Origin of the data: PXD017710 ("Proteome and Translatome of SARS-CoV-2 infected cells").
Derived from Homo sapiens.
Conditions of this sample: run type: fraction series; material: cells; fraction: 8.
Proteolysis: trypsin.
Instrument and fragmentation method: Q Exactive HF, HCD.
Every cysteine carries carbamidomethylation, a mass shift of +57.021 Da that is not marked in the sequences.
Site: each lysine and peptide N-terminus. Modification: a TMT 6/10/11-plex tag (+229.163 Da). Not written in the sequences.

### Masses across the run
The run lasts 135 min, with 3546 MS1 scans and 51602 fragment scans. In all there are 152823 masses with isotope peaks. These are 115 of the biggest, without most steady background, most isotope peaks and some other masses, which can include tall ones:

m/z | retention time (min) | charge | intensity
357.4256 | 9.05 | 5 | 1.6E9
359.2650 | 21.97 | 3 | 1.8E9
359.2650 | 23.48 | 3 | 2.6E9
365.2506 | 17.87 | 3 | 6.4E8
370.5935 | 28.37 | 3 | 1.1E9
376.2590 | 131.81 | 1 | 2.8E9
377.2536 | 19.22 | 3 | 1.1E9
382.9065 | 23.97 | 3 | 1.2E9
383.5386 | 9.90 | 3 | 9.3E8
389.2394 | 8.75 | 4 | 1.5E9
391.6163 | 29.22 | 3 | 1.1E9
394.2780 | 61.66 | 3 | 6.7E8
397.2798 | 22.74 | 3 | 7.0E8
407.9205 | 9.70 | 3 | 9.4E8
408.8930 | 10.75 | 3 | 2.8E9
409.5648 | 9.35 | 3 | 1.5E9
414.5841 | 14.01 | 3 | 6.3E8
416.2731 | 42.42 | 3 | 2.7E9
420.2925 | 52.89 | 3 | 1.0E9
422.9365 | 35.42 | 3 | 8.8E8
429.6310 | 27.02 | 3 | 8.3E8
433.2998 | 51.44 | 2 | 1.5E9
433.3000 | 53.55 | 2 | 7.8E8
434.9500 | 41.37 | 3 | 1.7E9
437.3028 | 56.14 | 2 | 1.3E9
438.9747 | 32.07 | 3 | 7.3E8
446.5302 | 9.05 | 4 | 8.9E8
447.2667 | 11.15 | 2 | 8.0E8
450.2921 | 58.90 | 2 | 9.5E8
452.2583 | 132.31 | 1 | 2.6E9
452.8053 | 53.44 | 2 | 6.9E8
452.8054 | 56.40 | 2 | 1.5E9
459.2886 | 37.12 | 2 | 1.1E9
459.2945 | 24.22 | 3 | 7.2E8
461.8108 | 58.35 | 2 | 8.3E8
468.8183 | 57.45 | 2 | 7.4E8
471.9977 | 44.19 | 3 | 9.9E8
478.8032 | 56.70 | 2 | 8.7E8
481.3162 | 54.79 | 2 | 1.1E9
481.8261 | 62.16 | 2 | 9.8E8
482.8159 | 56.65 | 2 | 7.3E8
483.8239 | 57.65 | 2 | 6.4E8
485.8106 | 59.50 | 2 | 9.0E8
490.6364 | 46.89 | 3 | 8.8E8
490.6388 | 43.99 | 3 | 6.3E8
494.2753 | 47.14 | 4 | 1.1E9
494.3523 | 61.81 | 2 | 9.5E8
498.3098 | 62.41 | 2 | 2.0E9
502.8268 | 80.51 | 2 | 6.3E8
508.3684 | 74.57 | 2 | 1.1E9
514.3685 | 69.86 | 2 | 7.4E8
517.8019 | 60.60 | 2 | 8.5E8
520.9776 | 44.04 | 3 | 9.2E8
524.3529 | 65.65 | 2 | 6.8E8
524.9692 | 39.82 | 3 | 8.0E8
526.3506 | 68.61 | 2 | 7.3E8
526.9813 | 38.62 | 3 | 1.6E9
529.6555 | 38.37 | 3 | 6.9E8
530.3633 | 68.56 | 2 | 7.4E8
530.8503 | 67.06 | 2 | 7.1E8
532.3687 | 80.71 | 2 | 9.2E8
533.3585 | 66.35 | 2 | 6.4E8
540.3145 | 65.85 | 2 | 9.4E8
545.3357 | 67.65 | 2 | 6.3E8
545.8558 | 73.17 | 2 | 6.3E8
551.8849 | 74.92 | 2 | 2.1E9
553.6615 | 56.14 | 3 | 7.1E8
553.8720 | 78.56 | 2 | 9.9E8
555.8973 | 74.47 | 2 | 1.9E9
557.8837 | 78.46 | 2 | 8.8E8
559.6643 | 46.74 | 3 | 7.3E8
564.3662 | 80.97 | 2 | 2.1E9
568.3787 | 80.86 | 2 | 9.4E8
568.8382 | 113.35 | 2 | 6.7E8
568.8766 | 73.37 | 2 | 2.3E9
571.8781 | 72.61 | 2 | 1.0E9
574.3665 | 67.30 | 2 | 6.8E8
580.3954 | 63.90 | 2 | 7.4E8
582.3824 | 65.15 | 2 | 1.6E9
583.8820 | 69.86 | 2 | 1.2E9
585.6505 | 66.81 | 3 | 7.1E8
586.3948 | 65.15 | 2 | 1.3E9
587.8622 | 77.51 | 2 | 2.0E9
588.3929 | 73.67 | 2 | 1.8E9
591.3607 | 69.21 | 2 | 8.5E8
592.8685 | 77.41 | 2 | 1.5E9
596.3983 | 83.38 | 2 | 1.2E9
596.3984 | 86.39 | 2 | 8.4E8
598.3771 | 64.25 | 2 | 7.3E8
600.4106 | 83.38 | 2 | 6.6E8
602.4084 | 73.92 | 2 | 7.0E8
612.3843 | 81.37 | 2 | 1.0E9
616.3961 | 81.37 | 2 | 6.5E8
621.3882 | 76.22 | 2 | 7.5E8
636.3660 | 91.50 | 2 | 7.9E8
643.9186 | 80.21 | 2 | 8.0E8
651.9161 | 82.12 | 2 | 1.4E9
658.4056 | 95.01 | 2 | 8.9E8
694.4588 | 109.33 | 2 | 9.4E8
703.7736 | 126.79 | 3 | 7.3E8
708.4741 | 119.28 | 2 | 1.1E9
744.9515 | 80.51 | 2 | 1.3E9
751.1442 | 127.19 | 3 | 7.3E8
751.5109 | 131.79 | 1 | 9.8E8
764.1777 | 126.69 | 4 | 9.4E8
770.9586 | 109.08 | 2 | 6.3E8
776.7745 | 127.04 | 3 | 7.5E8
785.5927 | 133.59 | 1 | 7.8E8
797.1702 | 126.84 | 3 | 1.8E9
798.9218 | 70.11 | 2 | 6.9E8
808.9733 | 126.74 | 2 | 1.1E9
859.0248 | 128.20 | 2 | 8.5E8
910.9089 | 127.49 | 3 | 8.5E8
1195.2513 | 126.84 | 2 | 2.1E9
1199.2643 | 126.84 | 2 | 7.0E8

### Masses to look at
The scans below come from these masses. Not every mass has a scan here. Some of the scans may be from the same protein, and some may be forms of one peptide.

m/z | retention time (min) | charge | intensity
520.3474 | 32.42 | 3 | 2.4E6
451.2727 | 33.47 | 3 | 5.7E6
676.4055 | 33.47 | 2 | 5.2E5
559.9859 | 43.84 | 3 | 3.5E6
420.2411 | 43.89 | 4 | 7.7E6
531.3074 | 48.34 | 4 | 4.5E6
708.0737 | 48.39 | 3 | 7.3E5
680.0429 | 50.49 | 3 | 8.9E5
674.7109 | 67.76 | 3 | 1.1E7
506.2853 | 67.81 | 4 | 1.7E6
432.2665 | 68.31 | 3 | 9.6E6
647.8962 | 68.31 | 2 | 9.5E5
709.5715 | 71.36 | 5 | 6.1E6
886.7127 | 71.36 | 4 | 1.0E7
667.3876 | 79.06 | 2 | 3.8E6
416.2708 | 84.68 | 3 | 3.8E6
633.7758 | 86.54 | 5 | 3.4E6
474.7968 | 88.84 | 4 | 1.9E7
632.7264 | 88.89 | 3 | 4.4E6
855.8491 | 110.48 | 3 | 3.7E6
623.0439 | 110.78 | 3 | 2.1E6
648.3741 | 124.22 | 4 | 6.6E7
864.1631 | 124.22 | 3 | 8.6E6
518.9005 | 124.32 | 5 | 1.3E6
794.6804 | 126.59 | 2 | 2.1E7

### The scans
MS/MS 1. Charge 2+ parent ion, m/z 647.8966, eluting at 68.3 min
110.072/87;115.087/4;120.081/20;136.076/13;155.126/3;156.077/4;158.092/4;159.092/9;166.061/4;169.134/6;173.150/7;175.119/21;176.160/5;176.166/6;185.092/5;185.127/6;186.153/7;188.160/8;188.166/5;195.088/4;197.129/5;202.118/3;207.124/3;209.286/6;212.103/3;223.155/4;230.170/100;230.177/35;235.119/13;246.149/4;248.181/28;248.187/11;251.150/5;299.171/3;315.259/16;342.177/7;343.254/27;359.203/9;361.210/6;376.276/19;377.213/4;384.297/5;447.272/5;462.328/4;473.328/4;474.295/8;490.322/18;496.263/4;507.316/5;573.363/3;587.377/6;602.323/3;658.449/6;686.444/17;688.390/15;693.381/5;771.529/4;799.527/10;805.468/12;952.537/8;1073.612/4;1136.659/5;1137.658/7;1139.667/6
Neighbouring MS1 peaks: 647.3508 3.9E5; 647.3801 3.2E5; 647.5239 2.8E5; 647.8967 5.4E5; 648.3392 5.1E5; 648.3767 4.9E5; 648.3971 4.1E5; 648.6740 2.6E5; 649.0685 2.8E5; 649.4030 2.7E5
Ion assignments: 175.119 (y1+), 359.203 (y3+), 496.263 (y4+), 805.468 (y7+), 952.537 (y8+), 343.254 (b1+), 490.322 (b2+), 587.377 (b3+), 686.444 (b4+), 799.527 (b5+), 158.092 (y1-NH3+), 342.177 (y3-NH3+), 315.259 (a1+), 462.328 (a2+), 658.449 (a4+), 771.529 (a5+), 447.272 (PVLH internal), 110.072 (immonium H), 120.081 (immonium F), 230.170 (cleaved tag)
Candidate peptides:
* LFPVLHPSR (very strong, 99%)
Source protein: L-fucose kinase (FCSK, Q8N0W3)

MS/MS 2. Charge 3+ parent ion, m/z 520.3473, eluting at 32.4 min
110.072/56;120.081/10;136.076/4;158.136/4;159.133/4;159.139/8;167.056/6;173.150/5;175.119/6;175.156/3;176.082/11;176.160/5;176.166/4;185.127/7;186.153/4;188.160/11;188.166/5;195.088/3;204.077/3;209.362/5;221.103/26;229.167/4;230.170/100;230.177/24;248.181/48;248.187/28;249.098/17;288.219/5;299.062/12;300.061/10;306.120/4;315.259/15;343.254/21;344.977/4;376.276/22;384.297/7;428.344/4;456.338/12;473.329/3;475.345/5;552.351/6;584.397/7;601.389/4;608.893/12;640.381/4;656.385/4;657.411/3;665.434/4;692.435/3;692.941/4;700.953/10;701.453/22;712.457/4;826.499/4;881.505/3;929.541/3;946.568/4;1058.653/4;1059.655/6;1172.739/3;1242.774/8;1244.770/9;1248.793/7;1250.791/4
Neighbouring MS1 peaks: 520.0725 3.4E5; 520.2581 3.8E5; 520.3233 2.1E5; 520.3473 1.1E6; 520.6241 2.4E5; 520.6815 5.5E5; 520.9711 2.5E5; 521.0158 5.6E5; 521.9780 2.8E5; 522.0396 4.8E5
Ion assignments: 376.276 (y1+), 552.351 (y5++), 608.893 (y6++), 343.254 (b1+), 456.338 (b2+), 584.397 (b3+), 712.457 (b4+), 826.499 (b5+), 315.259 (a1+), 428.344 (a2+), 230.170 (cleaved tag)
Candidate peptides:
* LLQQNKK (weak, 60%)
* IIQQNKK (very weak, 35%)
These differ only by I and L, which have the same mass.
Source protein: Rho guanine nucleotide exchange factor 18 (ARHGEF18, Q6ZSZ5) (or a close relative)

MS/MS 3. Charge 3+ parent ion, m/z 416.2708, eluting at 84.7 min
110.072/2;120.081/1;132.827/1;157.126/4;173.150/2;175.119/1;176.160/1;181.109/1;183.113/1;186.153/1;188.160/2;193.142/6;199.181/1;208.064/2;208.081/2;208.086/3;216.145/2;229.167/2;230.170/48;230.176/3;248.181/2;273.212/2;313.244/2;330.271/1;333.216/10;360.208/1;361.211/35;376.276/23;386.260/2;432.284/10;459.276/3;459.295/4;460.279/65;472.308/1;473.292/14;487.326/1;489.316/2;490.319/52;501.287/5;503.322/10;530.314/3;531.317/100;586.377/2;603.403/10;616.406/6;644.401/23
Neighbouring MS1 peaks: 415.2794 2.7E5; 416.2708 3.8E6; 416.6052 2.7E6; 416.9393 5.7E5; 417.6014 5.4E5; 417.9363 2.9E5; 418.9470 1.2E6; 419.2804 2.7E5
Ion assignments: 376.276 (y1+), 490.319 (y2+), 603.403 (y3+), 361.211 (b1+), 460.279 (b2+), 531.317 (b3+), 644.401 (b4+), 472.308 (y2-H2O+), 473.292 (y2-NH3+), 586.377 (y3-NH3+), 333.216 (a1+), 432.284 (a2+), 503.322 (a3+), 616.406 (a4+), 230.170 (cleaved tag)
Candidate peptides:
* MVALLNK (very strong, 99%)
Source protein: Catenin beta-1 (CTNNB1, P35222)

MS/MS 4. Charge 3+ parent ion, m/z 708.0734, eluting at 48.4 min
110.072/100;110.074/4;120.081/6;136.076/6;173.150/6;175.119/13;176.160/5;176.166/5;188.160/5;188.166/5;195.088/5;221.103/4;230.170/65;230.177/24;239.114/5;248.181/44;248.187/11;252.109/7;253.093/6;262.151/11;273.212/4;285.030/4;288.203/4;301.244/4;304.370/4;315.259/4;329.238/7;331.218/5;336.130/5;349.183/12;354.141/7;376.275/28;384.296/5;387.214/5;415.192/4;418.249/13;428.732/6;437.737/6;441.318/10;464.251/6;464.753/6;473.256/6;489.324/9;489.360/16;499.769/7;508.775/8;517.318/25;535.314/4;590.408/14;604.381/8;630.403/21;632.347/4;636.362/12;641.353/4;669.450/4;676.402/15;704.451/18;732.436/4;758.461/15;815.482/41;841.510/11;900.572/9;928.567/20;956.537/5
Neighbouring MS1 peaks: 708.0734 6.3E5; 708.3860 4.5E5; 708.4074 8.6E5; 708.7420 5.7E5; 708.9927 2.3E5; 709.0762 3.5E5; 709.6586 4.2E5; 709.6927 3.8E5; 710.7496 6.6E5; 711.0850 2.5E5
Ion assignments: 376.275 (y1+), 489.360 (y2+), 590.408 (y3+), 704.451 (y4+), 841.510 (y5+), 956.537 (y6+), 331.218 (b1+), 418.249 (b2+), 517.318 (b3+), 630.403 (b4+), 758.461 (b5+), 815.482 (b6+), 928.567 (b7+), 641.353 (b10++), 632.347 (b10-H2O++), 489.324 (a3+), 900.572 (a7+), 221.103 (HT-H2O internal), 239.114 (HT internal), 252.109 (HN internal), 253.093 (DH internal), 336.130 (HTD-H2O internal), 354.141 (HTD internal), 110.072 (immonium H), 230.170 (cleaved tag)
Candidate peptides:
* TSVIQGIHTDHNTLK (very strong, 99%)
Source protein: Complex III assembly factor LYRM7 (LYRM7, Q5U5X0)

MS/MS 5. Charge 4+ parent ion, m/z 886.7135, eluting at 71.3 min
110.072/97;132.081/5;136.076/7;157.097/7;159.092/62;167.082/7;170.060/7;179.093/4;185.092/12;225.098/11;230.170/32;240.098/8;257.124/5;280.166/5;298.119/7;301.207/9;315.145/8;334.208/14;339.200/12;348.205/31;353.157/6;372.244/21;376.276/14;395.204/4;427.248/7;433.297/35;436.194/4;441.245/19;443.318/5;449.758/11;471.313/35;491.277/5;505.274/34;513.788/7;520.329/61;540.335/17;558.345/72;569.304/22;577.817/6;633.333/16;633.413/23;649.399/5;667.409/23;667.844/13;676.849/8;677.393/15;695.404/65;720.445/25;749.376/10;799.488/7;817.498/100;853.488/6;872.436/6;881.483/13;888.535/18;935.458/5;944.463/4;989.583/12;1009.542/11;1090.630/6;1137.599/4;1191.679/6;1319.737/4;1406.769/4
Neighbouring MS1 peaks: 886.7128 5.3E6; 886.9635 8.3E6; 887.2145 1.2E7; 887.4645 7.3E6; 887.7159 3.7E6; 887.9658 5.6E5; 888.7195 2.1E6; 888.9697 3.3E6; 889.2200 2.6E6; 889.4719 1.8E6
Ion assignments: 376.276 (y1+), 433.297 (y2+), 520.329 (y3+), 633.413 (y4+), 720.445 (y5+), 817.498 (y6+), 888.535 (y7+), 989.583 (y8+), 1090.630 (y9+), 1191.679 (y10+), 1319.737 (y12+), 1406.769 (y13+), 301.207 (b1+), 372.244 (b2+), 471.313 (b3+), 558.345 (b4+), 695.404 (b5+), 348.205 (b5++), 881.483 (b6+), 441.245 (b6++), 1009.542 (b7+), 505.274 (b7++), 1137.599 (b8+), 569.304 (b8++), 633.333 (b9++), 676.849 (b10++), 872.436 (b13++), 944.463 (b15++), 799.488 (y6-H2O+), 540.335 (b4-H2O+), 677.393 (b5-H2O+), 339.200 (b5-H2O++), 667.844 (b10-H2O++), 749.376 (b11-H2O++), 935.458 (b15-H2O++), 443.318 (a3+), 667.409 (a5+), 853.488 (a6+), 157.097 (PS-CO internal), 167.082 (PS-H2O internal), 185.092 (PS internal), 225.098 (SH internal), 257.124 (QQ internal), 315.145 (WQ internal), 353.157 (HSGA internal), 395.204 (AVSH internal), 110.072 (immonium H), 136.076 (immonium Y), 159.092 (immonium W), 230.170 (cleaved tag)
Candidate peptides:
* AAVSHWQQQSYLDSGIHSGATTTAPSLSGK (very strong, 99%)
Source protein: Catenin beta-1 (CTNNB1, P35222)

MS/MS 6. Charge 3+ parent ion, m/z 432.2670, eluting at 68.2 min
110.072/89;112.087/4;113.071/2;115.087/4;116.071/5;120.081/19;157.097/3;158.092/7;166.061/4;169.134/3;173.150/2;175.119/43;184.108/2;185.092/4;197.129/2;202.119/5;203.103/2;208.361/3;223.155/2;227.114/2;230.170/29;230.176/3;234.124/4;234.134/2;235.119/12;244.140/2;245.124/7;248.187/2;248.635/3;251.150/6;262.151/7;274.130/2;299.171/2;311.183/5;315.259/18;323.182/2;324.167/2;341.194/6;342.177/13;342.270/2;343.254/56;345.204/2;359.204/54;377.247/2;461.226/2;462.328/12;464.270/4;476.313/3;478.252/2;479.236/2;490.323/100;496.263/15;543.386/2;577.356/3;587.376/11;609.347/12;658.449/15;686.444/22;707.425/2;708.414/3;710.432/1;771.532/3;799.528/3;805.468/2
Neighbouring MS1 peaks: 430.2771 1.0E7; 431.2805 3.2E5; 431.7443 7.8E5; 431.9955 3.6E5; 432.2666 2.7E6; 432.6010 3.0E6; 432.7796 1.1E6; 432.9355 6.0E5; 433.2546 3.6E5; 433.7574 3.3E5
The same neutral mass as scan 1, in a different charge state and at about the same time. The peaks in common include that scan's b2+, b3+, b4+, b5+, y1+, y3+, y4+ and y7+.
Ion assignments: 175.119 (y1+), 262.151 (y2+), 359.204 (y3+), 496.263 (y4+), 248.635 (y4++), 609.347 (y5+), 708.414 (y6+), 805.468 (y7+), 343.254 (b1+), 490.323 (b2+), 587.376 (b3+), 686.444 (b4+), 799.528 (b5+), 158.092 (y1-NH3+), 244.140 (y2-H2O+), 245.124 (y2-NH3+), 341.194 (y3-H2O+), 342.177 (y3-NH3+), 478.252 (y4-H2O+), 479.236 (y4-NH3+), 315.259 (a1+), 462.328 (a2+), 658.449 (a4+), 771.532 (a5+), 157.097 (PS-CO internal), 169.134 (PV-CO internal), 185.092 (PS internal), 197.129 (PV internal), 223.155 (LH-CO internal), 235.119 (HP internal), 251.150 (LH internal), 110.072 (immonium H), 112.087 (immonium R-NH3), 120.081 (immonium F), 230.170 (cleaved tag)
Candidate peptides:
* LFPVLHPSR (very strong, 99%)
Source protein: L-fucose kinase (FCSK, Q8N0W3)

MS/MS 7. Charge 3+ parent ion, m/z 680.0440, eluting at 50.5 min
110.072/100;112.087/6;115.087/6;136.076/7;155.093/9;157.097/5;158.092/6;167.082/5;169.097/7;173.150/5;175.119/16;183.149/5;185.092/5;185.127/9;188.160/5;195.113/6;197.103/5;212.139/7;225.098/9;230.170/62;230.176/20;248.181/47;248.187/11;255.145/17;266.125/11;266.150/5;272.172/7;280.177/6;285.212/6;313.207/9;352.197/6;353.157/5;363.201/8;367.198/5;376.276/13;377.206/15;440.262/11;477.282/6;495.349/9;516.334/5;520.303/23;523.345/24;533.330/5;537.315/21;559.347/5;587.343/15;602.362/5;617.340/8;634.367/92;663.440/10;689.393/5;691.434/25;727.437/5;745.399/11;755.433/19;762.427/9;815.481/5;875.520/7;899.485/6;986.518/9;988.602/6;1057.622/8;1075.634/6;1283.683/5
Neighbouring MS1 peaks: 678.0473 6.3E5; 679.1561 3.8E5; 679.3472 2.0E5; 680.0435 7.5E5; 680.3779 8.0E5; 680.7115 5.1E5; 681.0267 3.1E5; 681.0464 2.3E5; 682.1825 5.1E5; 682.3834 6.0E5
Ion assignments: 175.119 (y1+), 272.172 (y2+), 440.262 (y4+), 537.315 (y5+), 634.367 (y6+), 762.427 (y7+), 899.485 (y8+), 986.518 (y9+), 1283.683 (y12+), 377.206 (b1+), 587.343 (b3+), 755.433 (b5+), 158.092 (y1-NH3+), 255.145 (y2-NH3+), 617.340 (y6-NH3+), 745.399 (y7-NH3+), 523.345 (b3-CH4SO+), 691.434 (b5-CH4SO+), 875.520 (b7-CH4SO+), 988.602 (b8-CH4SO+), 1075.634 (b9-CH4SO+), 559.347 (a3+), 727.437 (a5+), 157.097 (PS-CO internal), 167.082 (PS-H2O internal), 169.097 (PA internal), 185.092 (PS internal), 195.113 (PP internal), 197.103 (SH-CO internal), 225.098 (SH internal), 266.125 (HQ internal), 266.150 (PAP internal), 353.157 (SHQ internal), 363.201 (PPPA internal), 110.072 (immonium H), 112.087 (immonium R-NH3), 230.170 (cleaved tag)
Candidate peptides:
* M[+15.9949]PLPAPSLSHQPPPAPR (very strong, 99%)
Source protein: YLP motif-containing protein 1 (YLPM1, P49750)

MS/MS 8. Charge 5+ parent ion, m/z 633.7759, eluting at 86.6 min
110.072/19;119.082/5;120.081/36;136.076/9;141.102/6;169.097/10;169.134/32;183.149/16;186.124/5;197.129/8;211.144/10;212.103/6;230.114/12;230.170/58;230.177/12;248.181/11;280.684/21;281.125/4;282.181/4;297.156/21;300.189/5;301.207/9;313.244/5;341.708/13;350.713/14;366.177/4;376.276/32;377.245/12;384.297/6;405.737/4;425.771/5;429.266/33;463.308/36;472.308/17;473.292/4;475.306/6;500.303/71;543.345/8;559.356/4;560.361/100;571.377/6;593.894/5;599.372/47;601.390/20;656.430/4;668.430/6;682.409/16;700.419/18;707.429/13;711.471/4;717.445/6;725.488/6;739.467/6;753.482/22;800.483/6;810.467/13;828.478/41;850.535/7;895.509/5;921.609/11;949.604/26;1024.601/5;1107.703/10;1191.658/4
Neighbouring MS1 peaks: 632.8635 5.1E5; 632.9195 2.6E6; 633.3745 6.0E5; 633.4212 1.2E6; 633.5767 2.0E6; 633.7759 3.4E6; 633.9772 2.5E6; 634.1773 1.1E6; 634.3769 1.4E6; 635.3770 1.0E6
Ion assignments: 376.276 (y1+), 463.308 (y2+), 560.361 (y3+), 280.684 (y3++), 707.429 (y4+), 895.509 (y6+), 1191.658 (y9+), 301.207 (b1+), 429.266 (b2+), 500.303 (b3+), 599.372 (b4+), 700.419 (b5+), 828.478 (b6+), 1024.601 (b8+), 682.409 (b5-H2O+), 810.467 (b6-H2O+), 472.308 (a3+), 571.377 (a4+), 800.483 (a6+), 141.102 (PA-CO internal), 169.097 (PA internal), 169.134 (PV-CO internal), 183.149 (PL-CO internal), 197.129 (PV internal), 211.144 (PL internal), 212.103 (TQ-H2O internal), 230.114 (TQ internal), 282.181 (PLA internal), 297.156 (PAQ internal), 543.345 (ANK internal), 656.430 (LANK internal), 668.430 (NKPV internal), 753.482 (PLANK internal), 850.535 (PLANKP internal), 120.081 (immonium F), 230.170 (cleaved tag)
Candidate peptides:
* AQAVTQPVPLANKPVPAQSTFPSK via the M+1 peak (very strong, 98%)
Source protein: YLP motif-containing protein 1 (YLPM1, P49750)

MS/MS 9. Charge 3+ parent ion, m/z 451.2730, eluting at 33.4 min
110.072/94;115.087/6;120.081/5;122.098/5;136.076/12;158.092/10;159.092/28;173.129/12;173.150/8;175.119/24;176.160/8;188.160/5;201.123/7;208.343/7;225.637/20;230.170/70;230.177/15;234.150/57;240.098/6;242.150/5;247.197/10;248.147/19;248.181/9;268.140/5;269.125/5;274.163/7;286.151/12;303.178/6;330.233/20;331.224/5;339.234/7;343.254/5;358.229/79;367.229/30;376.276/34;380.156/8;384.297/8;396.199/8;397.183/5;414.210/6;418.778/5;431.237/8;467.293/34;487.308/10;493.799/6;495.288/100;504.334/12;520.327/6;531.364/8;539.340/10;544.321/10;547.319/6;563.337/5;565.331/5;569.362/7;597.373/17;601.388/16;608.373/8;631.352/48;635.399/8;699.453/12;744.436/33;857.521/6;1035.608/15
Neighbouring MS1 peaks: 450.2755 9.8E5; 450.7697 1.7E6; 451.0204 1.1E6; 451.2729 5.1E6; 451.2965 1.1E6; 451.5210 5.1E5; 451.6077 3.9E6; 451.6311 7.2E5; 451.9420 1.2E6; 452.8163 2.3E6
Ion assignments: 175.119 (y1+), 303.178 (y2+), 431.237 (y3+), 544.321 (y4+), 631.352 (y5+), 744.436 (y6+), 857.521 (y7+), 358.229 (b1+), 495.288 (b2+), 248.147 (b2++), 608.373 (b3+), 158.092 (y1-NH3+), 286.151 (y2-NH3+), 414.210 (y3-NH3+), 330.233 (a1+), 467.293 (a2+), 173.129 (LS-CO internal), 201.123 (LS internal), 242.150 (LQ internal), 110.072 (immonium H), 230.170 (cleaved tag)
Candidate peptides:
* QHLLSLQQR (very strong, 99%)
Source protein: YLP motif-containing protein 1 (YLPM1, P49750)

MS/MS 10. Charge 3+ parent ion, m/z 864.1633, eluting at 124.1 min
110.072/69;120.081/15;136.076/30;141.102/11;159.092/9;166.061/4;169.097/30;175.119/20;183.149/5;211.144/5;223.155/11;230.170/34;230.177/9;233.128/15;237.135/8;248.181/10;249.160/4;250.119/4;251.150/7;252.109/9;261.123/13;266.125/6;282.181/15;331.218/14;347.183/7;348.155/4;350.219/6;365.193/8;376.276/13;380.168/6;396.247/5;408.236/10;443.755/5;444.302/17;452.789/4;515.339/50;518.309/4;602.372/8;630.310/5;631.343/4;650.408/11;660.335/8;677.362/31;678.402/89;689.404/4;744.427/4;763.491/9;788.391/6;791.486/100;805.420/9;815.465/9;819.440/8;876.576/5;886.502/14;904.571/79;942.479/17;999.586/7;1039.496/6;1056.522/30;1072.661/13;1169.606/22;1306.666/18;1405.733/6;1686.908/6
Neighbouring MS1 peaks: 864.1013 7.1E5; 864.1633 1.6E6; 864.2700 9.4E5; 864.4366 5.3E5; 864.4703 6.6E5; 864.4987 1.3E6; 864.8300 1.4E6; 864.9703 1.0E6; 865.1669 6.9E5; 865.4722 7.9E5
Ion assignments: 175.119 (y1+), 677.362 (y5+), 805.420 (y6+), 942.479 (y7+), 1056.522 (y8+), 1169.606 (y9+), 1306.666 (y10+), 1405.733 (y11+), 1686.908 (y14+), 331.218 (b1+), 444.302 (b2+), 515.339 (b3+), 678.402 (b4+), 791.486 (b5+), 904.571 (b6+), 1072.661 (b8+), 660.335 (y5-NH3+), 788.391 (y6-NH3+), 1039.496 (y8-NH3+), 650.408 (a4+), 763.491 (a5+), 876.576 (a6+), 141.102 (PA-CO internal), 169.097 (PA internal), 183.149 (LP-CO internal), 211.144 (LP internal), 223.155 (HI-CO internal), 233.128 (PY-CO internal), 237.135 (VH internal), 251.150 (HI internal), 252.109 (NH internal), 261.123 (PY internal), 266.125 (HQ internal), 282.181 (LPA internal), 350.219 (IVH internal), 365.193 (HIN internal), 380.168 (NHQ internal), 518.309 (PAIVH internal), 110.072 (immonium H), 136.076 (immonium Y), 230.170 (cleaved tag)
Candidate peptides:
* TLAYLLPAIVHINHQPYLER (very strong, 99%)
Source protein: Probable ATP-dependent RNA helicase DDX17 (DDX17, Q92841)

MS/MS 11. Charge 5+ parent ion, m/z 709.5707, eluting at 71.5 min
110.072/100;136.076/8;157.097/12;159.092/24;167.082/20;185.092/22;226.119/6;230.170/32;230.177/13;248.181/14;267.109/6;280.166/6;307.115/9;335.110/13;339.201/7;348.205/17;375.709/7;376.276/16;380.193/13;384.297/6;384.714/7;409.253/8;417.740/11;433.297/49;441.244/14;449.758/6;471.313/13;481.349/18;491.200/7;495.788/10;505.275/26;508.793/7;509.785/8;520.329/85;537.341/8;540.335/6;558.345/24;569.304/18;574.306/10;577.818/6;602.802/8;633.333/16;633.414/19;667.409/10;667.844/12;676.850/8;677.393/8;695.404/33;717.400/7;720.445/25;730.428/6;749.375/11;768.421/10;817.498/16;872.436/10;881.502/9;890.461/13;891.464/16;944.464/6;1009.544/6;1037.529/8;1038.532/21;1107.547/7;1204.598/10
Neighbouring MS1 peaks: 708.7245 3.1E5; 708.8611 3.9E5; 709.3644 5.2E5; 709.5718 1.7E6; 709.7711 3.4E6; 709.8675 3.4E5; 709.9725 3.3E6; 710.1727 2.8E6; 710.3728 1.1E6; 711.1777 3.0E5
The same neutral mass as scan 5, in a different charge state and at about the same time. Shared peaks include that scan's b13++, b15++, y1+, y2+, y3+, y4+, y5+ and y6+.
Ion assignments: 376.276 (y1+), 433.297 (y2+), 520.329 (y3+), 633.414 (y4+), 720.445 (y5+), 817.498 (y6+), 409.253 (y6++), 471.313 (b3+), 558.345 (b4+), 695.404 (b5+), 348.205 (b5++), 441.244 (b6++), 1009.544 (b7+), 505.275 (b7++), 569.304 (b8++), 633.333 (b9++), 676.850 (b10++), 872.436 (b13++), 944.464 (b15++), 540.335 (b4-H2O+), 677.393 (b5-H2O+), 339.201 (b5-H2O++), 667.844 (b10-H2O++), 749.375 (b11-H2O++), 667.409 (a5+), 157.097 (PS-CO internal), 167.082 (PS-H2O internal), 185.092 (PS internal), 110.072 (immonium H), 136.076 (immonium Y), 159.092 (immonium W), 230.170 (cleaved tag)
Candidate peptides:
* AAVSHWQQQSYLDSGIHSGATTTAPSLSGK (very strong, 99%)
Source protein: Catenin beta-1 (CTNNB1, P35222)

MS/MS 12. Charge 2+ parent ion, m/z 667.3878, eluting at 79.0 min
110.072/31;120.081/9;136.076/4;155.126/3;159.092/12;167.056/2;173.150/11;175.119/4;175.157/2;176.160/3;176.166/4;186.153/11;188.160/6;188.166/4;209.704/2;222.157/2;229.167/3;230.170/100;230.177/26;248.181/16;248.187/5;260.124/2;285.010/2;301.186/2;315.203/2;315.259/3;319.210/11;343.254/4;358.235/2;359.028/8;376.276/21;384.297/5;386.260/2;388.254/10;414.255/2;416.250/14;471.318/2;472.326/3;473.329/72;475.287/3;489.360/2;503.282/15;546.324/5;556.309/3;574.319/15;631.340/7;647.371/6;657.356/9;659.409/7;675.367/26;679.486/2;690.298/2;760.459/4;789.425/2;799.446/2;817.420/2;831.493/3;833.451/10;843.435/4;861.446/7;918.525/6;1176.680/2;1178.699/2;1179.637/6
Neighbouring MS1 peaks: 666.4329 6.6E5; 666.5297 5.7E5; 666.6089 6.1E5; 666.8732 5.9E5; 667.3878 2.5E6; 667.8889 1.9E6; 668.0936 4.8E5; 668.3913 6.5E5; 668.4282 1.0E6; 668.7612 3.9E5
Ion assignments: 376.276 (y1+), 473.329 (y2+), 659.409 (y3+), 760.459 (y4+), 831.493 (y5+), 918.525 (y6+), 416.250 (b1+), 503.282 (b2+), 574.319 (b3+), 675.367 (b4+), 861.446 (b5+), 556.309 (b3-H2O+), 657.356 (b4-H2O+), 843.435 (b5-H2O+), 388.254 (a1+), 475.287 (a2+), 546.324 (a3+), 647.371 (a4+), 833.451 (a5+), 260.124 (SAT internal), 159.092 (immonium W), 230.170 (cleaved tag)
Candidate peptides:
* WSATWPK (very strong, 99%)
Source protein: Probable ATP-dependent RNA helicase DDX17 (DDX17, Q92841) (or a close relative)

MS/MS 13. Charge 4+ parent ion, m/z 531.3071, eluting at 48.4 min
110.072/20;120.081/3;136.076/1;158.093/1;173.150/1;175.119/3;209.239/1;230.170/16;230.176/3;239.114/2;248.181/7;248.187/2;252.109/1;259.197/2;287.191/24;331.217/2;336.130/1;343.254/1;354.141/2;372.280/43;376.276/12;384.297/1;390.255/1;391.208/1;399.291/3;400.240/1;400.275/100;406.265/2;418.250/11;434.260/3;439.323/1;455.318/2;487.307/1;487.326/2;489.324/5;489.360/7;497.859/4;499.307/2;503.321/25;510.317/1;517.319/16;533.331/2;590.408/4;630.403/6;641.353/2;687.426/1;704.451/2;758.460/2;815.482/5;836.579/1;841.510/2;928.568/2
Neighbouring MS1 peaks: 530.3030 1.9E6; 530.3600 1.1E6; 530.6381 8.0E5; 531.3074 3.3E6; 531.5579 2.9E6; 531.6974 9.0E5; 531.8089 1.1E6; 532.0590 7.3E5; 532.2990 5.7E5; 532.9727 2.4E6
The same neutral mass as scan 4, in a different charge state and at about the same time. Recurring here: scan 4's b6+, b7+, b10++, y1+, y2+, y3+, y4+ and y5+.
Ion assignments: 376.276 (y1+), 489.360 (y2+), 590.408 (y3+), 704.451 (y4+), 841.510 (y5+), 331.217 (b1+), 418.250 (b2+), 517.319 (b3+), 630.403 (b4+), 758.460 (b5+), 815.482 (b6+), 928.568 (b7+), 641.353 (b10++), 287.191 (y3-NH3++), 687.426 (y4-NH3+), 400.240 (b2-H2O+), 499.307 (b3-H2O+), 390.255 (a2+), 489.324 (a3+), 336.130 (HTD-H2O internal), 354.141 (HTD internal), 110.072 (immonium H), 230.170 (cleaved tag)
Candidate peptides:
* TSVIQGIHTDHNTLK (very strong, 99%)
Source protein: Complex III assembly factor LYRM7 (LYRM7, Q5U5X0)

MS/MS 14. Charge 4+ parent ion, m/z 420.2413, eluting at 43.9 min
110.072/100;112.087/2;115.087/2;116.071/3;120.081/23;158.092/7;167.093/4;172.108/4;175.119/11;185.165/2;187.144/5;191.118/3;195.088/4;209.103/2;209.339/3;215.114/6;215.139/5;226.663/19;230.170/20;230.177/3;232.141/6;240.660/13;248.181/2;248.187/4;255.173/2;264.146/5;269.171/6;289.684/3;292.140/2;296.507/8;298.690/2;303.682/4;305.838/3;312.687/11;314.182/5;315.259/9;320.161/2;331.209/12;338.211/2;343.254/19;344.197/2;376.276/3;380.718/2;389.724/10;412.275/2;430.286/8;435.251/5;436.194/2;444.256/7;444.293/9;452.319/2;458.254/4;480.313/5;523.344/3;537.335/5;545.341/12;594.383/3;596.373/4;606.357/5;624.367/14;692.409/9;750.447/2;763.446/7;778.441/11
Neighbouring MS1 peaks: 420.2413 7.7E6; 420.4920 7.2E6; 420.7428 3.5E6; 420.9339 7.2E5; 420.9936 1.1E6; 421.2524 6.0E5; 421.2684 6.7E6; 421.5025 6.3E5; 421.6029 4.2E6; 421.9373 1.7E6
Ion assignments: 175.119 (y1+), 232.141 (y2+), 331.209 (y3+), 444.293 (y4+), 545.341 (y5+), 692.409 (y6+), 763.446 (y7+), 343.254 (b1+), 480.313 (b2+), 240.660 (b2++), 537.335 (b3+), 269.171 (b3++), 624.367 (b4+), 312.687 (b4++), 778.441 (b6+), 389.724 (b6++), 458.254 (b7++), 305.838 (b7+++), 158.092 (y1-NH3+), 215.114 (y2-NH3+), 314.182 (y3-NH3+), 606.357 (b4-H2O+), 303.682 (b4-H2O++), 380.718 (b6-H2O++), 315.259 (a1+), 452.319 (a2+), 596.373 (a4+), 750.447 (a6+), 167.093 (HG-CO internal), 187.144 (TL-CO internal), 195.088 (HG internal), 209.103 (HA internal), 215.139 (TL internal), 292.140 (PGH internal), 320.161 (AFT internal), 110.072 (immonium H), 112.087 (immonium R-NH3), 120.081 (immonium F), 230.170 (cleaved tag)
Candidate peptides:
* LHGSPGHAFTLVGR (very strong, 99%)
Source protein: L-fucose kinase (FCSK, Q8N0W3)

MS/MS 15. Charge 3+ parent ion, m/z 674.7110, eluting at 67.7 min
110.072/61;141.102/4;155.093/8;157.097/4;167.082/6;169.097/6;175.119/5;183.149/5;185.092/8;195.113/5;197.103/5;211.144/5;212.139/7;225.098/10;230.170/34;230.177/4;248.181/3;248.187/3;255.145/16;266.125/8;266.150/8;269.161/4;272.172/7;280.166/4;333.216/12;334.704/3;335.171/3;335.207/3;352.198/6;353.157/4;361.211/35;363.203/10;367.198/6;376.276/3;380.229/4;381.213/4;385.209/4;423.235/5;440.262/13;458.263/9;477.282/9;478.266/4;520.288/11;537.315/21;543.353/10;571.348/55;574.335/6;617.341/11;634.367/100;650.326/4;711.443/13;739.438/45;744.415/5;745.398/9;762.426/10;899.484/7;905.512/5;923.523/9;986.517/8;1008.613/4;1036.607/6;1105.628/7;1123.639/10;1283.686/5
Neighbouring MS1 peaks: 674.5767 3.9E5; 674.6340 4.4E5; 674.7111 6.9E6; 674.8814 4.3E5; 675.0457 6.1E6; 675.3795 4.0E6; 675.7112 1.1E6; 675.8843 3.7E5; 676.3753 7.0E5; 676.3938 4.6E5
Relative to scan 7, this peptide measures about 16.00 Da lighter. Recurring here: that scan's y2+, y4+, y5+, y6+, y7+, y8+, y9+ and y12+. Shifted by that mass: scan 7's b1+ to 361.211, b3+ to 571.348, b5+ to 739.438.
Ion assignments: 175.119 (y1+), 272.172 (y2+), 440.262 (y4+), 537.315 (y5+), 269.161 (y5++), 634.367 (y6+), 762.426 (y7+), 899.484 (y8+), 986.517 (y9+), 1283.686 (y12+), 361.211 (b1+), 458.263 (b2+), 571.348 (b3+), 739.438 (b5+), 923.523 (b7+), 1036.607 (b8+), 1123.639 (b9+), 255.145 (y2-NH3+), 423.235 (y4-NH3+), 520.288 (y5-NH3+), 617.341 (y6-NH3+), 745.398 (y7-NH3+), 905.512 (b7-H2O+), 1105.628 (b9-H2O+), 333.216 (a1+), 543.353 (a3+), 711.443 (a5+), 1008.613 (a8+), 141.102 (PA-CO internal), 157.097 (PS-CO internal), 167.082 (PS-H2O internal), 169.097 (PA internal), 183.149 (PL-CO internal), 185.092 (PS internal), 195.113 (PP internal), 197.103 (SH-CO internal), 211.144 (PL internal), 225.098 (SH internal), 266.125 (HQ internal), 266.150 (PAP internal), 353.157 (SHQ internal), 363.203 (PPPA internal), 385.209 (PSLS internal), 650.326 (PSLSHQ internal), 110.072 (immonium H), 230.170 (cleaved tag)
Candidate peptides:
* MPLPAPSLSHQPPPAPR (very strong, 99%)
Source protein: YLP motif-containing protein 1 (YLPM1, P49750)

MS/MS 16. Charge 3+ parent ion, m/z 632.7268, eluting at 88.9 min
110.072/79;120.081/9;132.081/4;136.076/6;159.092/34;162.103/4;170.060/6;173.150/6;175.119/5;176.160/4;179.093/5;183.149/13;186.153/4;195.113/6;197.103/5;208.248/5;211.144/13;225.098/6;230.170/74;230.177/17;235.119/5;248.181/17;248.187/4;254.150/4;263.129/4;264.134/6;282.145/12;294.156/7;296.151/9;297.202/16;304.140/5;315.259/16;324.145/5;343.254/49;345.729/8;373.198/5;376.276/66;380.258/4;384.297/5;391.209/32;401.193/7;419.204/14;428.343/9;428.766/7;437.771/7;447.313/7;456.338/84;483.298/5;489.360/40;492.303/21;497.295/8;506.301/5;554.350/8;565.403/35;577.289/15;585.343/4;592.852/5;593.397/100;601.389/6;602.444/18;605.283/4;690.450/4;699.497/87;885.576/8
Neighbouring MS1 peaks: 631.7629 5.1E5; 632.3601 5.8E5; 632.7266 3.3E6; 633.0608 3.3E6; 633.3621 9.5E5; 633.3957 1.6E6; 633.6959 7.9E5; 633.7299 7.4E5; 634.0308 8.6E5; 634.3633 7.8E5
Ion assignments: 376.276 (y1+), 489.360 (y2+), 602.444 (y3+), 699.497 (y4+), 885.576 (y5+), 343.254 (b1+), 456.338 (b2+), 593.397 (b3+), 297.202 (b3++), 690.450 (b4+), 345.729 (b4++), 437.771 (b6++), 506.301 (b7++), 428.766 (b6-H2O++), 497.295 (b7-H2O++), 315.259 (a1+), 428.343 (a2+), 565.403 (a3+), 183.149 (PL-CO internal), 195.113 (PP internal), 197.103 (SH-CO internal), 211.144 (PL internal), 225.098 (SH internal), 235.119 (HP internal), 264.134 (PPS-H2O internal), 282.145 (PPS internal), 296.151 (HW-CO internal), 324.145 (HW internal), 419.204 (HPPS internal), 605.283 (PPSHW internal), 110.072 (immonium H), 159.092 (immonium W), 230.170 (cleaved tag)
Candidate peptides:
* LLHPPSHWPLIK (very strong, 99%)
Source protein: Catenin beta-1 (CTNNB1, P35222)

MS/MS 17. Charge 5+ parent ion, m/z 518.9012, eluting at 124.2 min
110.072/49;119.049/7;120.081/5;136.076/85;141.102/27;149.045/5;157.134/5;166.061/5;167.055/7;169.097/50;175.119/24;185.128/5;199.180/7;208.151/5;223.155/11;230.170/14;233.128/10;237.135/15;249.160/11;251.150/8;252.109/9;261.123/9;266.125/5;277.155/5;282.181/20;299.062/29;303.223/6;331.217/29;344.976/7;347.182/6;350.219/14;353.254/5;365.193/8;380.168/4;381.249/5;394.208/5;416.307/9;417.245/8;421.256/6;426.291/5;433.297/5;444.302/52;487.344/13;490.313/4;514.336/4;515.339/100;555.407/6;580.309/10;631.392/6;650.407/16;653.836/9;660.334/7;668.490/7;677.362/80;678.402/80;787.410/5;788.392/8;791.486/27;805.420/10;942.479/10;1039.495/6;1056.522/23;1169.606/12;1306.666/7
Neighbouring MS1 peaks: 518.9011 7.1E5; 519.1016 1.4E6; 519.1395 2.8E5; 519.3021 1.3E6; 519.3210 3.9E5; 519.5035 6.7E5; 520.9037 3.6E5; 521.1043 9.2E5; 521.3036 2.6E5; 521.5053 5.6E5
The same neutral mass as scan 10, in a different charge state and at about the same time. Shared peaks include scan 10's b5+, y1+, y5+, y6+, y7+, y8+, y9+ and y10+.
Ion assignments: 175.119 (y1+), 417.245 (y3+), 580.309 (y4+), 677.362 (y5+), 805.420 (y6+), 942.479 (y7+), 1056.522 (y8+), 1169.606 (y9+), 1306.666 (y10+), 653.836 (y10++), 331.217 (b1+), 444.302 (b2+), 515.339 (b3+), 678.402 (b4+), 791.486 (b5+), 660.334 (y5-NH3+), 787.410 (y6-H2O+), 788.392 (y6-NH3+), 394.208 (y6-H2O++), 1039.495 (y8-NH3+), 426.291 (b2-H2O+), 303.223 (a1+), 416.307 (a2+), 487.344 (a3+), 650.407 (a4+), 141.102 (PA-CO internal), 157.134 (LA-CO internal), 169.097 (PA internal), 185.128 (LA internal), 223.155 (HI-CO internal), 233.128 (PY-CO internal), 237.135 (VH internal), 249.160 (YL-CO internal), 251.150 (HI internal), 252.109 (NH internal), 261.123 (PY internal), 266.125 (HQ internal), 277.155 (YL internal), 282.181 (LPA internal), 350.219 (IVH internal), 365.193 (HIN internal), 380.168 (NHQ internal), 381.249 (PAIV internal), 421.256 (AIVH internal), 631.392 (PAIVHI internal), 110.072 (immonium H), 136.076 (immonium Y), 230.170 (cleaved tag)
Candidate peptides:
* TLAYLLPAIVHINHQPYLER (very strong, 99%)
Source protein: Probable ATP-dependent RNA helicase DDX17 (DDX17, Q92841)

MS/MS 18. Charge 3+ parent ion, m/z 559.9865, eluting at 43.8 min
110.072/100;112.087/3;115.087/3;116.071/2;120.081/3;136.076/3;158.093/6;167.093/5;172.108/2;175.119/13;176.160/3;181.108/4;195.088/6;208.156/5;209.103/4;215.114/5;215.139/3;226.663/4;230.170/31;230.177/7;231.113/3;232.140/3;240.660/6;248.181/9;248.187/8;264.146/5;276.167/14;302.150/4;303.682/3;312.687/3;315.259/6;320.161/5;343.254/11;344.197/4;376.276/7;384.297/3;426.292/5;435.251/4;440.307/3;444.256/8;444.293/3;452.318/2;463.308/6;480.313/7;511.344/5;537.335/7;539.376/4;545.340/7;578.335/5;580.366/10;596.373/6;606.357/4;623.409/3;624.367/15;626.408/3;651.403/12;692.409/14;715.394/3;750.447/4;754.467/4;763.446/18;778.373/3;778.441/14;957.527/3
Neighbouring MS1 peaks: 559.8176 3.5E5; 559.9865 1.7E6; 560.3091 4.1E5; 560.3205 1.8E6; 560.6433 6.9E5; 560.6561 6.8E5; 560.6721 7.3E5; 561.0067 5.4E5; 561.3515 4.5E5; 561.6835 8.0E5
The same neutral mass as scan 14, in a different charge state and at about the same time. Recurring here: scan 14's b4++, b6+, y1+, y2+, y4+, y5+, y6+ and y7+.
Ion assignments: 175.119 (y1+), 232.140 (y2+), 444.293 (y4+), 545.340 (y5+), 692.409 (y6+), 763.446 (y7+), 957.527 (y9+), 343.254 (b1+), 480.313 (b2+), 240.660 (b2++), 537.335 (b3+), 624.367 (b4+), 312.687 (b4++), 778.441 (b6+), 158.093 (y1-NH3+), 215.114 (y2-NH3+), 606.357 (b4-H2O+), 303.682 (b4-H2O++), 315.259 (a1+), 452.318 (a2+), 596.373 (a4+), 750.447 (a6+), 167.093 (HG-CO internal), 181.108 (HA-CO internal), 195.088 (HG internal), 209.103 (HA internal), 215.139 (TL internal), 302.150 (AFT-H2O internal), 320.161 (AFT internal), 110.072 (immonium H), 112.087 (immonium R-NH3), 120.081 (immonium F), 230.170 (cleaved tag)
Candidate peptides:
* LHGSPGHAFTLVGR (very strong, 99%)
Source protein: L-fucose kinase (FCSK, Q8N0W3)

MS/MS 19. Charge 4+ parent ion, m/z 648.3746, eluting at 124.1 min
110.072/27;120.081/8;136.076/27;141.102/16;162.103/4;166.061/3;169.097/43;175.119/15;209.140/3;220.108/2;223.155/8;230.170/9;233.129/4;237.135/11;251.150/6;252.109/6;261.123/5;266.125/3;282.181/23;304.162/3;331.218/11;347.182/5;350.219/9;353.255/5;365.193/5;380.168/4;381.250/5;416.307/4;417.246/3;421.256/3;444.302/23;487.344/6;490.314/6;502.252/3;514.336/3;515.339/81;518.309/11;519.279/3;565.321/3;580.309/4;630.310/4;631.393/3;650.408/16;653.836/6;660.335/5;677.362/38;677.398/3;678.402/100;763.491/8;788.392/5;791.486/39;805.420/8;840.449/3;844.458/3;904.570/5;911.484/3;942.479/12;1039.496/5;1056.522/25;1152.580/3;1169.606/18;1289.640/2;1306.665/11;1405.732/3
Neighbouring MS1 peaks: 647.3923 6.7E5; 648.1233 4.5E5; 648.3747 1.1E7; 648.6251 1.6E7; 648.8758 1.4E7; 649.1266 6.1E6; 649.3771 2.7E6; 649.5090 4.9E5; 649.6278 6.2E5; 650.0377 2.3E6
The same neutral mass as scan 17, in a different charge state and at about the same time. The peaks in common include scan 17's y4+, y5+, y6+, y7+, y8+, y9+, y10+ and y10++.
Ion assignments: 175.119 (y1+), 304.162 (y2+), 417.246 (y3+), 580.309 (y4+), 677.362 (y5+), 805.420 (y6+), 942.479 (y7+), 1056.522 (y8+), 1169.606 (y9+), 1306.665 (y10+), 653.836 (y10++), 1405.732 (y11+), 331.218 (b1+), 444.302 (b2+), 515.339 (b3+), 678.402 (b4+), 791.486 (b5+), 904.570 (b6+), 660.335 (y5-NH3+), 788.392 (y6-NH3+), 1039.496 (y8-NH3+), 1152.580 (y9-NH3+), 1289.640 (y10-NH3+), 416.307 (a2+), 487.344 (a3+), 650.408 (a4+), 763.491 (a5+), 141.102 (PA-CO internal), 169.097 (PA internal), 209.140 (VH-CO internal), 223.155 (HI-CO internal), 233.129 (PY-CO internal), 237.135 (VH internal), 251.150 (HI internal), 252.109 (NH internal), 261.123 (PY internal), 266.125 (HQ internal), 282.181 (LPA internal), 350.219 (IVH internal), 365.193 (HIN internal), 380.168 (NHQ internal), 381.250 (PAIV internal), 421.256 (AIVH internal), 502.252 (HINH internal), 518.309 (PAIVH internal), 631.393 (PAIVHI internal), 110.072 (immonium H), 136.076 (immonium Y), 230.170 (cleaved tag)
Candidate peptides:
* TLAYLLPAIVHINHQPYLER (very strong, 99%)
Source protein: Probable ATP-dependent RNA helicase DDX17 (DDX17, Q92841)

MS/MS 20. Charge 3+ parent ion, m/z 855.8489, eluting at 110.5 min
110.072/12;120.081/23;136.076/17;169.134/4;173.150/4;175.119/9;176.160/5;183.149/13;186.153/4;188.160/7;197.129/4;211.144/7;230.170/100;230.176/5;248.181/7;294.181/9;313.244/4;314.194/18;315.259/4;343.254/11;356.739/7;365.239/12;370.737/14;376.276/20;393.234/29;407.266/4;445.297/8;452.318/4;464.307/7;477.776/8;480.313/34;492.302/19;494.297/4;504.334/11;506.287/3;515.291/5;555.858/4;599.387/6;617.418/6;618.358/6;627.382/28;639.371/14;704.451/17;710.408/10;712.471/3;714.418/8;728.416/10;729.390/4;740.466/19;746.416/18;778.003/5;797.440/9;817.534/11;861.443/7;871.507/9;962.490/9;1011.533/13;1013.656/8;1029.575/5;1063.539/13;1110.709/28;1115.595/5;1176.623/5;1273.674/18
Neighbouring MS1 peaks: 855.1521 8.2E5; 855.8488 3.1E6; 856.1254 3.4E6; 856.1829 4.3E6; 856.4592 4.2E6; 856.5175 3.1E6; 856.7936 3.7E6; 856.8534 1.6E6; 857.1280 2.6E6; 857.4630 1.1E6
Ion assignments: 376.276 (y1+), 504.334 (y2+), 617.418 (y3+), 704.451 (y4+), 817.534 (y5+), 1013.656 (y7+), 1110.709 (y8+), 555.858 (y8++), 778.003 (y10++), 393.234 (b1+), 492.302 (b2+), 639.371 (b3+), 710.408 (b4+), 797.440 (b5+), 1011.533 (b7+), 728.416 (b9++), 365.239 (a1+), 464.307 (a2+), 294.181 (PPV internal), 407.266 (PPVI internal), 494.297 (PPVIS internal), 120.081 (immonium F), 136.076 (immonium Y), 230.170 (cleaved tag)
Candidate peptides:
* YVFASVDSKPPVISLQK (very strong, 99%)
Source protein: Rho guanine nucleotide exchange factor 18 (ARHGEF18, Q6ZSZ5)

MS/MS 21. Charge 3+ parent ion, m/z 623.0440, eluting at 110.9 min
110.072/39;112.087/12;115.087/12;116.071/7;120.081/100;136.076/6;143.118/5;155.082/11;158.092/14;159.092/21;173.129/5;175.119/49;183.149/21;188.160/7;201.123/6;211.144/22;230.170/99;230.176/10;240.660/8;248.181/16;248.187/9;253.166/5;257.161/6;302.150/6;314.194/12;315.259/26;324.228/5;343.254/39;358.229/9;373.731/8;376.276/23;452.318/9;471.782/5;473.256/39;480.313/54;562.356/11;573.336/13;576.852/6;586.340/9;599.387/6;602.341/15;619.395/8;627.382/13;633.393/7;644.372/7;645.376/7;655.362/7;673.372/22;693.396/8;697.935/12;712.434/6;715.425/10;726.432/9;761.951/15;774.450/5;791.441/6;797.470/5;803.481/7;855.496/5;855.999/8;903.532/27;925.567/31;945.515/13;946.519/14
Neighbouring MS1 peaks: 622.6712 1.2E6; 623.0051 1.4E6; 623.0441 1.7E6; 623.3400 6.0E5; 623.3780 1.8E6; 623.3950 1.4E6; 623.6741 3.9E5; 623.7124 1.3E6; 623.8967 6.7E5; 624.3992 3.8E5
Ion assignments: 175.119 (y1+), 602.341 (y5+), 715.425 (y6+), 925.567 (y8+), 697.935 (y12++), 358.229 (b1+), 473.256 (b2+), 586.340 (b3+), 673.372 (b4+), 471.782 (b6++), 576.852 (b8++), 633.393 (b9++), 726.432 (b10++), 761.951 (b11++), 797.470 (b12++), 158.092 (y1-NH3+), 257.161 (y2-NH3+), 655.362 (b4-H2O+), 645.376 (a4+), 324.228 (PLI internal), 112.087 (immonium R-NH3), 159.092 (immonium W), 230.170 (cleaved tag)
Candidate peptides:
* QDLSLRPLIWAAVR (very strong, 99%)
Source protein: L-fucose kinase (FCSK, Q8N0W3)

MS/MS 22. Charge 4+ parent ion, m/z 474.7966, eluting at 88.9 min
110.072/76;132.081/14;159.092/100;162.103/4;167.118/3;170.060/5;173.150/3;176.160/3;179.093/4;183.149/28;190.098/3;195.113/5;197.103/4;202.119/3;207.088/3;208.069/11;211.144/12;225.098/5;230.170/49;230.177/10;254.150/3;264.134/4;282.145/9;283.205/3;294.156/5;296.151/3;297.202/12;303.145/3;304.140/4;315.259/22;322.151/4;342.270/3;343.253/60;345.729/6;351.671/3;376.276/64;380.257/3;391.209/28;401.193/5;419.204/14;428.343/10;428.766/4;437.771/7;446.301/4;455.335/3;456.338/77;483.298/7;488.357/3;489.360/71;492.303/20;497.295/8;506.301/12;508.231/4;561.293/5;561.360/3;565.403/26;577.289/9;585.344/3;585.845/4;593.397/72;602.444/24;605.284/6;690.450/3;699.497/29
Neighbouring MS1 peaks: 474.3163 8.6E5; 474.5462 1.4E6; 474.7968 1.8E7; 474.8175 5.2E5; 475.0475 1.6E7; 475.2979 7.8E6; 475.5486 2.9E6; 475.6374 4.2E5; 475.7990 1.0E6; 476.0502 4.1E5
Same neutral mass as scan 16, in a different charge state and at about the same time. Recurring here: that scan's b4+, b4++, b6++, b7++, y1+, y2+, y3+ and y4+.
Ion assignments: 376.276 (y1+), 489.360 (y2+), 602.444 (y3+), 699.497 (y4+), 343.253 (b1+), 456.338 (b2+), 593.397 (b3+), 297.202 (b3++), 690.450 (b4+), 345.729 (b4++), 437.771 (b6++), 506.301 (b7++), 428.766 (b6-H2O++), 497.295 (b7-H2O++), 315.259 (a1+), 428.343 (a2+), 565.403 (a3+), 167.118 (PP-CO internal), 183.149 (PL-CO internal), 195.113 (PP internal), 197.103 (SH-CO internal), 207.088 (SH-H2O internal), 211.144 (PL internal), 225.098 (SH internal), 264.134 (PPS-H2O internal), 282.145 (PPS internal), 304.140 (PSH-H2O internal), 322.151 (PSH internal), 419.204 (HPPS internal), 508.231 (PSHW internal), 605.284 (PPSHW internal), 110.072 (immonium H), 159.092 (immonium W), 230.170 (cleaved tag)
Candidate peptides:
* LLHPPSHWPLIK (very strong, 99%)
Source protein: Catenin beta-1 (CTNNB1, P35222)

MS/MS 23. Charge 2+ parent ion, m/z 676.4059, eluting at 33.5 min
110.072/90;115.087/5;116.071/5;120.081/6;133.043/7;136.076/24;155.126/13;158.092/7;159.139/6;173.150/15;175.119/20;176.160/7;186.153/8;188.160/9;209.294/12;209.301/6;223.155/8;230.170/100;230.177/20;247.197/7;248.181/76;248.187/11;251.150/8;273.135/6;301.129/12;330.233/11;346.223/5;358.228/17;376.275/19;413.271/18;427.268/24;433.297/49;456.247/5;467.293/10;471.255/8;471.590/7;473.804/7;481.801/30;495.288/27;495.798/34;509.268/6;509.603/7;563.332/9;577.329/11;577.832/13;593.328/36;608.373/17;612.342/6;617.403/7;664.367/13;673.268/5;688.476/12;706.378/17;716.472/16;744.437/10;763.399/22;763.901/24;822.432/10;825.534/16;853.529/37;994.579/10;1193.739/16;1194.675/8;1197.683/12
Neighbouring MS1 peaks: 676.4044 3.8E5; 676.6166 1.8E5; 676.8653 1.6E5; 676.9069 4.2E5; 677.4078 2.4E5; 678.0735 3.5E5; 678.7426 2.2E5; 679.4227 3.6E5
Same neutral mass as scan 9, at another charge and at about the same time. Recurring here: scan 9's b1+, b2+, b3+, y1+ and y6+.
Ion assignments: 175.119 (y1+), 744.437 (y6+), 994.579 (y8+), 358.228 (b1+), 495.288 (b2+), 608.373 (b3+), 158.092 (y1-NH3+), 330.233 (a1+), 467.293 (a2+), 110.072 (immonium H), 230.170 (cleaved tag)
Candidate peptides:
* QHLLSLQQR (strong, 90%)
Source protein: YLP motif-containing protein 1 (YLPM1, P49750)

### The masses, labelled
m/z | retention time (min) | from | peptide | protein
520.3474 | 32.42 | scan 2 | LLQQNKK (I or L uncertain) | ARHGEF18 (or a close relative)
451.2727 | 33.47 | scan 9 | QHLLSLQQR | YLPM1
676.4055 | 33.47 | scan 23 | QHLLSLQQR | YLPM1
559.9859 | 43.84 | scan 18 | LHGSPGHAFTLVGR | FCSK
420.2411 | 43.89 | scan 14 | LHGSPGHAFTLVGR | FCSK
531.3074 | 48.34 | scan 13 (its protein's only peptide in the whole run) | TSVIQGIHTDHNTLK | LYRM7 (rests on one peptide)
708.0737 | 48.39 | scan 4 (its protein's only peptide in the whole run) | TSVIQGIHTDHNTLK | LYRM7 (rests on one peptide)
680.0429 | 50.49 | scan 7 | M[+15.9949]PLPAPSLSHQPPPAPR | YLPM1
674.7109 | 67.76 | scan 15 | MPLPAPSLSHQPPPAPR | YLPM1
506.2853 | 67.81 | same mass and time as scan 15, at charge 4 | MPLPAPSLSHQPPPAPR | YLPM1
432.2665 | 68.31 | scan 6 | LFPVLHPSR | FCSK
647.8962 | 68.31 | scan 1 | LFPVLHPSR | FCSK
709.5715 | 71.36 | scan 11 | AAVSHWQQQSYLDSGIHSGATTTAPSLSGK | CTNNB1
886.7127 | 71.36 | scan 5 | AAVSHWQQQSYLDSGIHSGATTTAPSLSGK | CTNNB1
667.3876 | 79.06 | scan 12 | WSATWPK | DDX17 (or a close relative)
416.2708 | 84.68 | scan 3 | MVALLNK | CTNNB1
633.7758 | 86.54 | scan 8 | AQAVTQPVPLANKPVPAQSTFPSK via the M+1 peak | YLPM1
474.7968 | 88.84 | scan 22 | LLHPPSHWPLIK | CTNNB1
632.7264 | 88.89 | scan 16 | LLHPPSHWPLIK | CTNNB1
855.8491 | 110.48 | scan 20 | YVFASVDSKPPVISLQK | ARHGEF18
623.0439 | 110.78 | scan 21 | QDLSLRPLIWAAVR | FCSK
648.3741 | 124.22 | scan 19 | TLAYLLPAIVHINHQPYLER | DDX17
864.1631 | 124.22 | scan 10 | TLAYLLPAIVHINHQPYLER | DDX17
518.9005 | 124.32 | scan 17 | TLAYLLPAIVHINHQPYLER | DDX17
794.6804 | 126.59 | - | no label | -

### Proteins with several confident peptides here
- Scans 1, 6, 14, 18 and 21: 3 peptides of L-fucose kinase (FCSK, Q8N0W3). These scans cover residues 429-442, 490-498 and 566-579 of its 1084 residues.
- Scans 2 and 20: 2 peptides of Rho guanine nucleotide exchange factor 18 (ARHGEF18, Q6ZSZ5). These scans cover residues 567-573 and 722-738 of its 1361 residues. 1 of the peptides could also come from a close relative.
- Scans 3, 5, 11, 16 and 22: 3 peptides of Catenin beta-1 (CTNNB1, P35222). These scans cover residues 20-49, 282-288 and 497-508 of its 781 residues.
- Scans 7, 8, 9, 15 and 23: 3 peptides of YLP motif-containing protein 1 (YLPM1, P49750). These scans cover residues 300-308, 938-961 and 1793-1809 of its 2146 residues.
- Scans 10, 12, 17 and 19: 2 peptides of Probable ATP-dependent RNA helicase DDX17 (DDX17, Q92841). These scans cover residues 222-241 and 355-361 of its 729 residues. 1 of the peptides could also come from a close relative.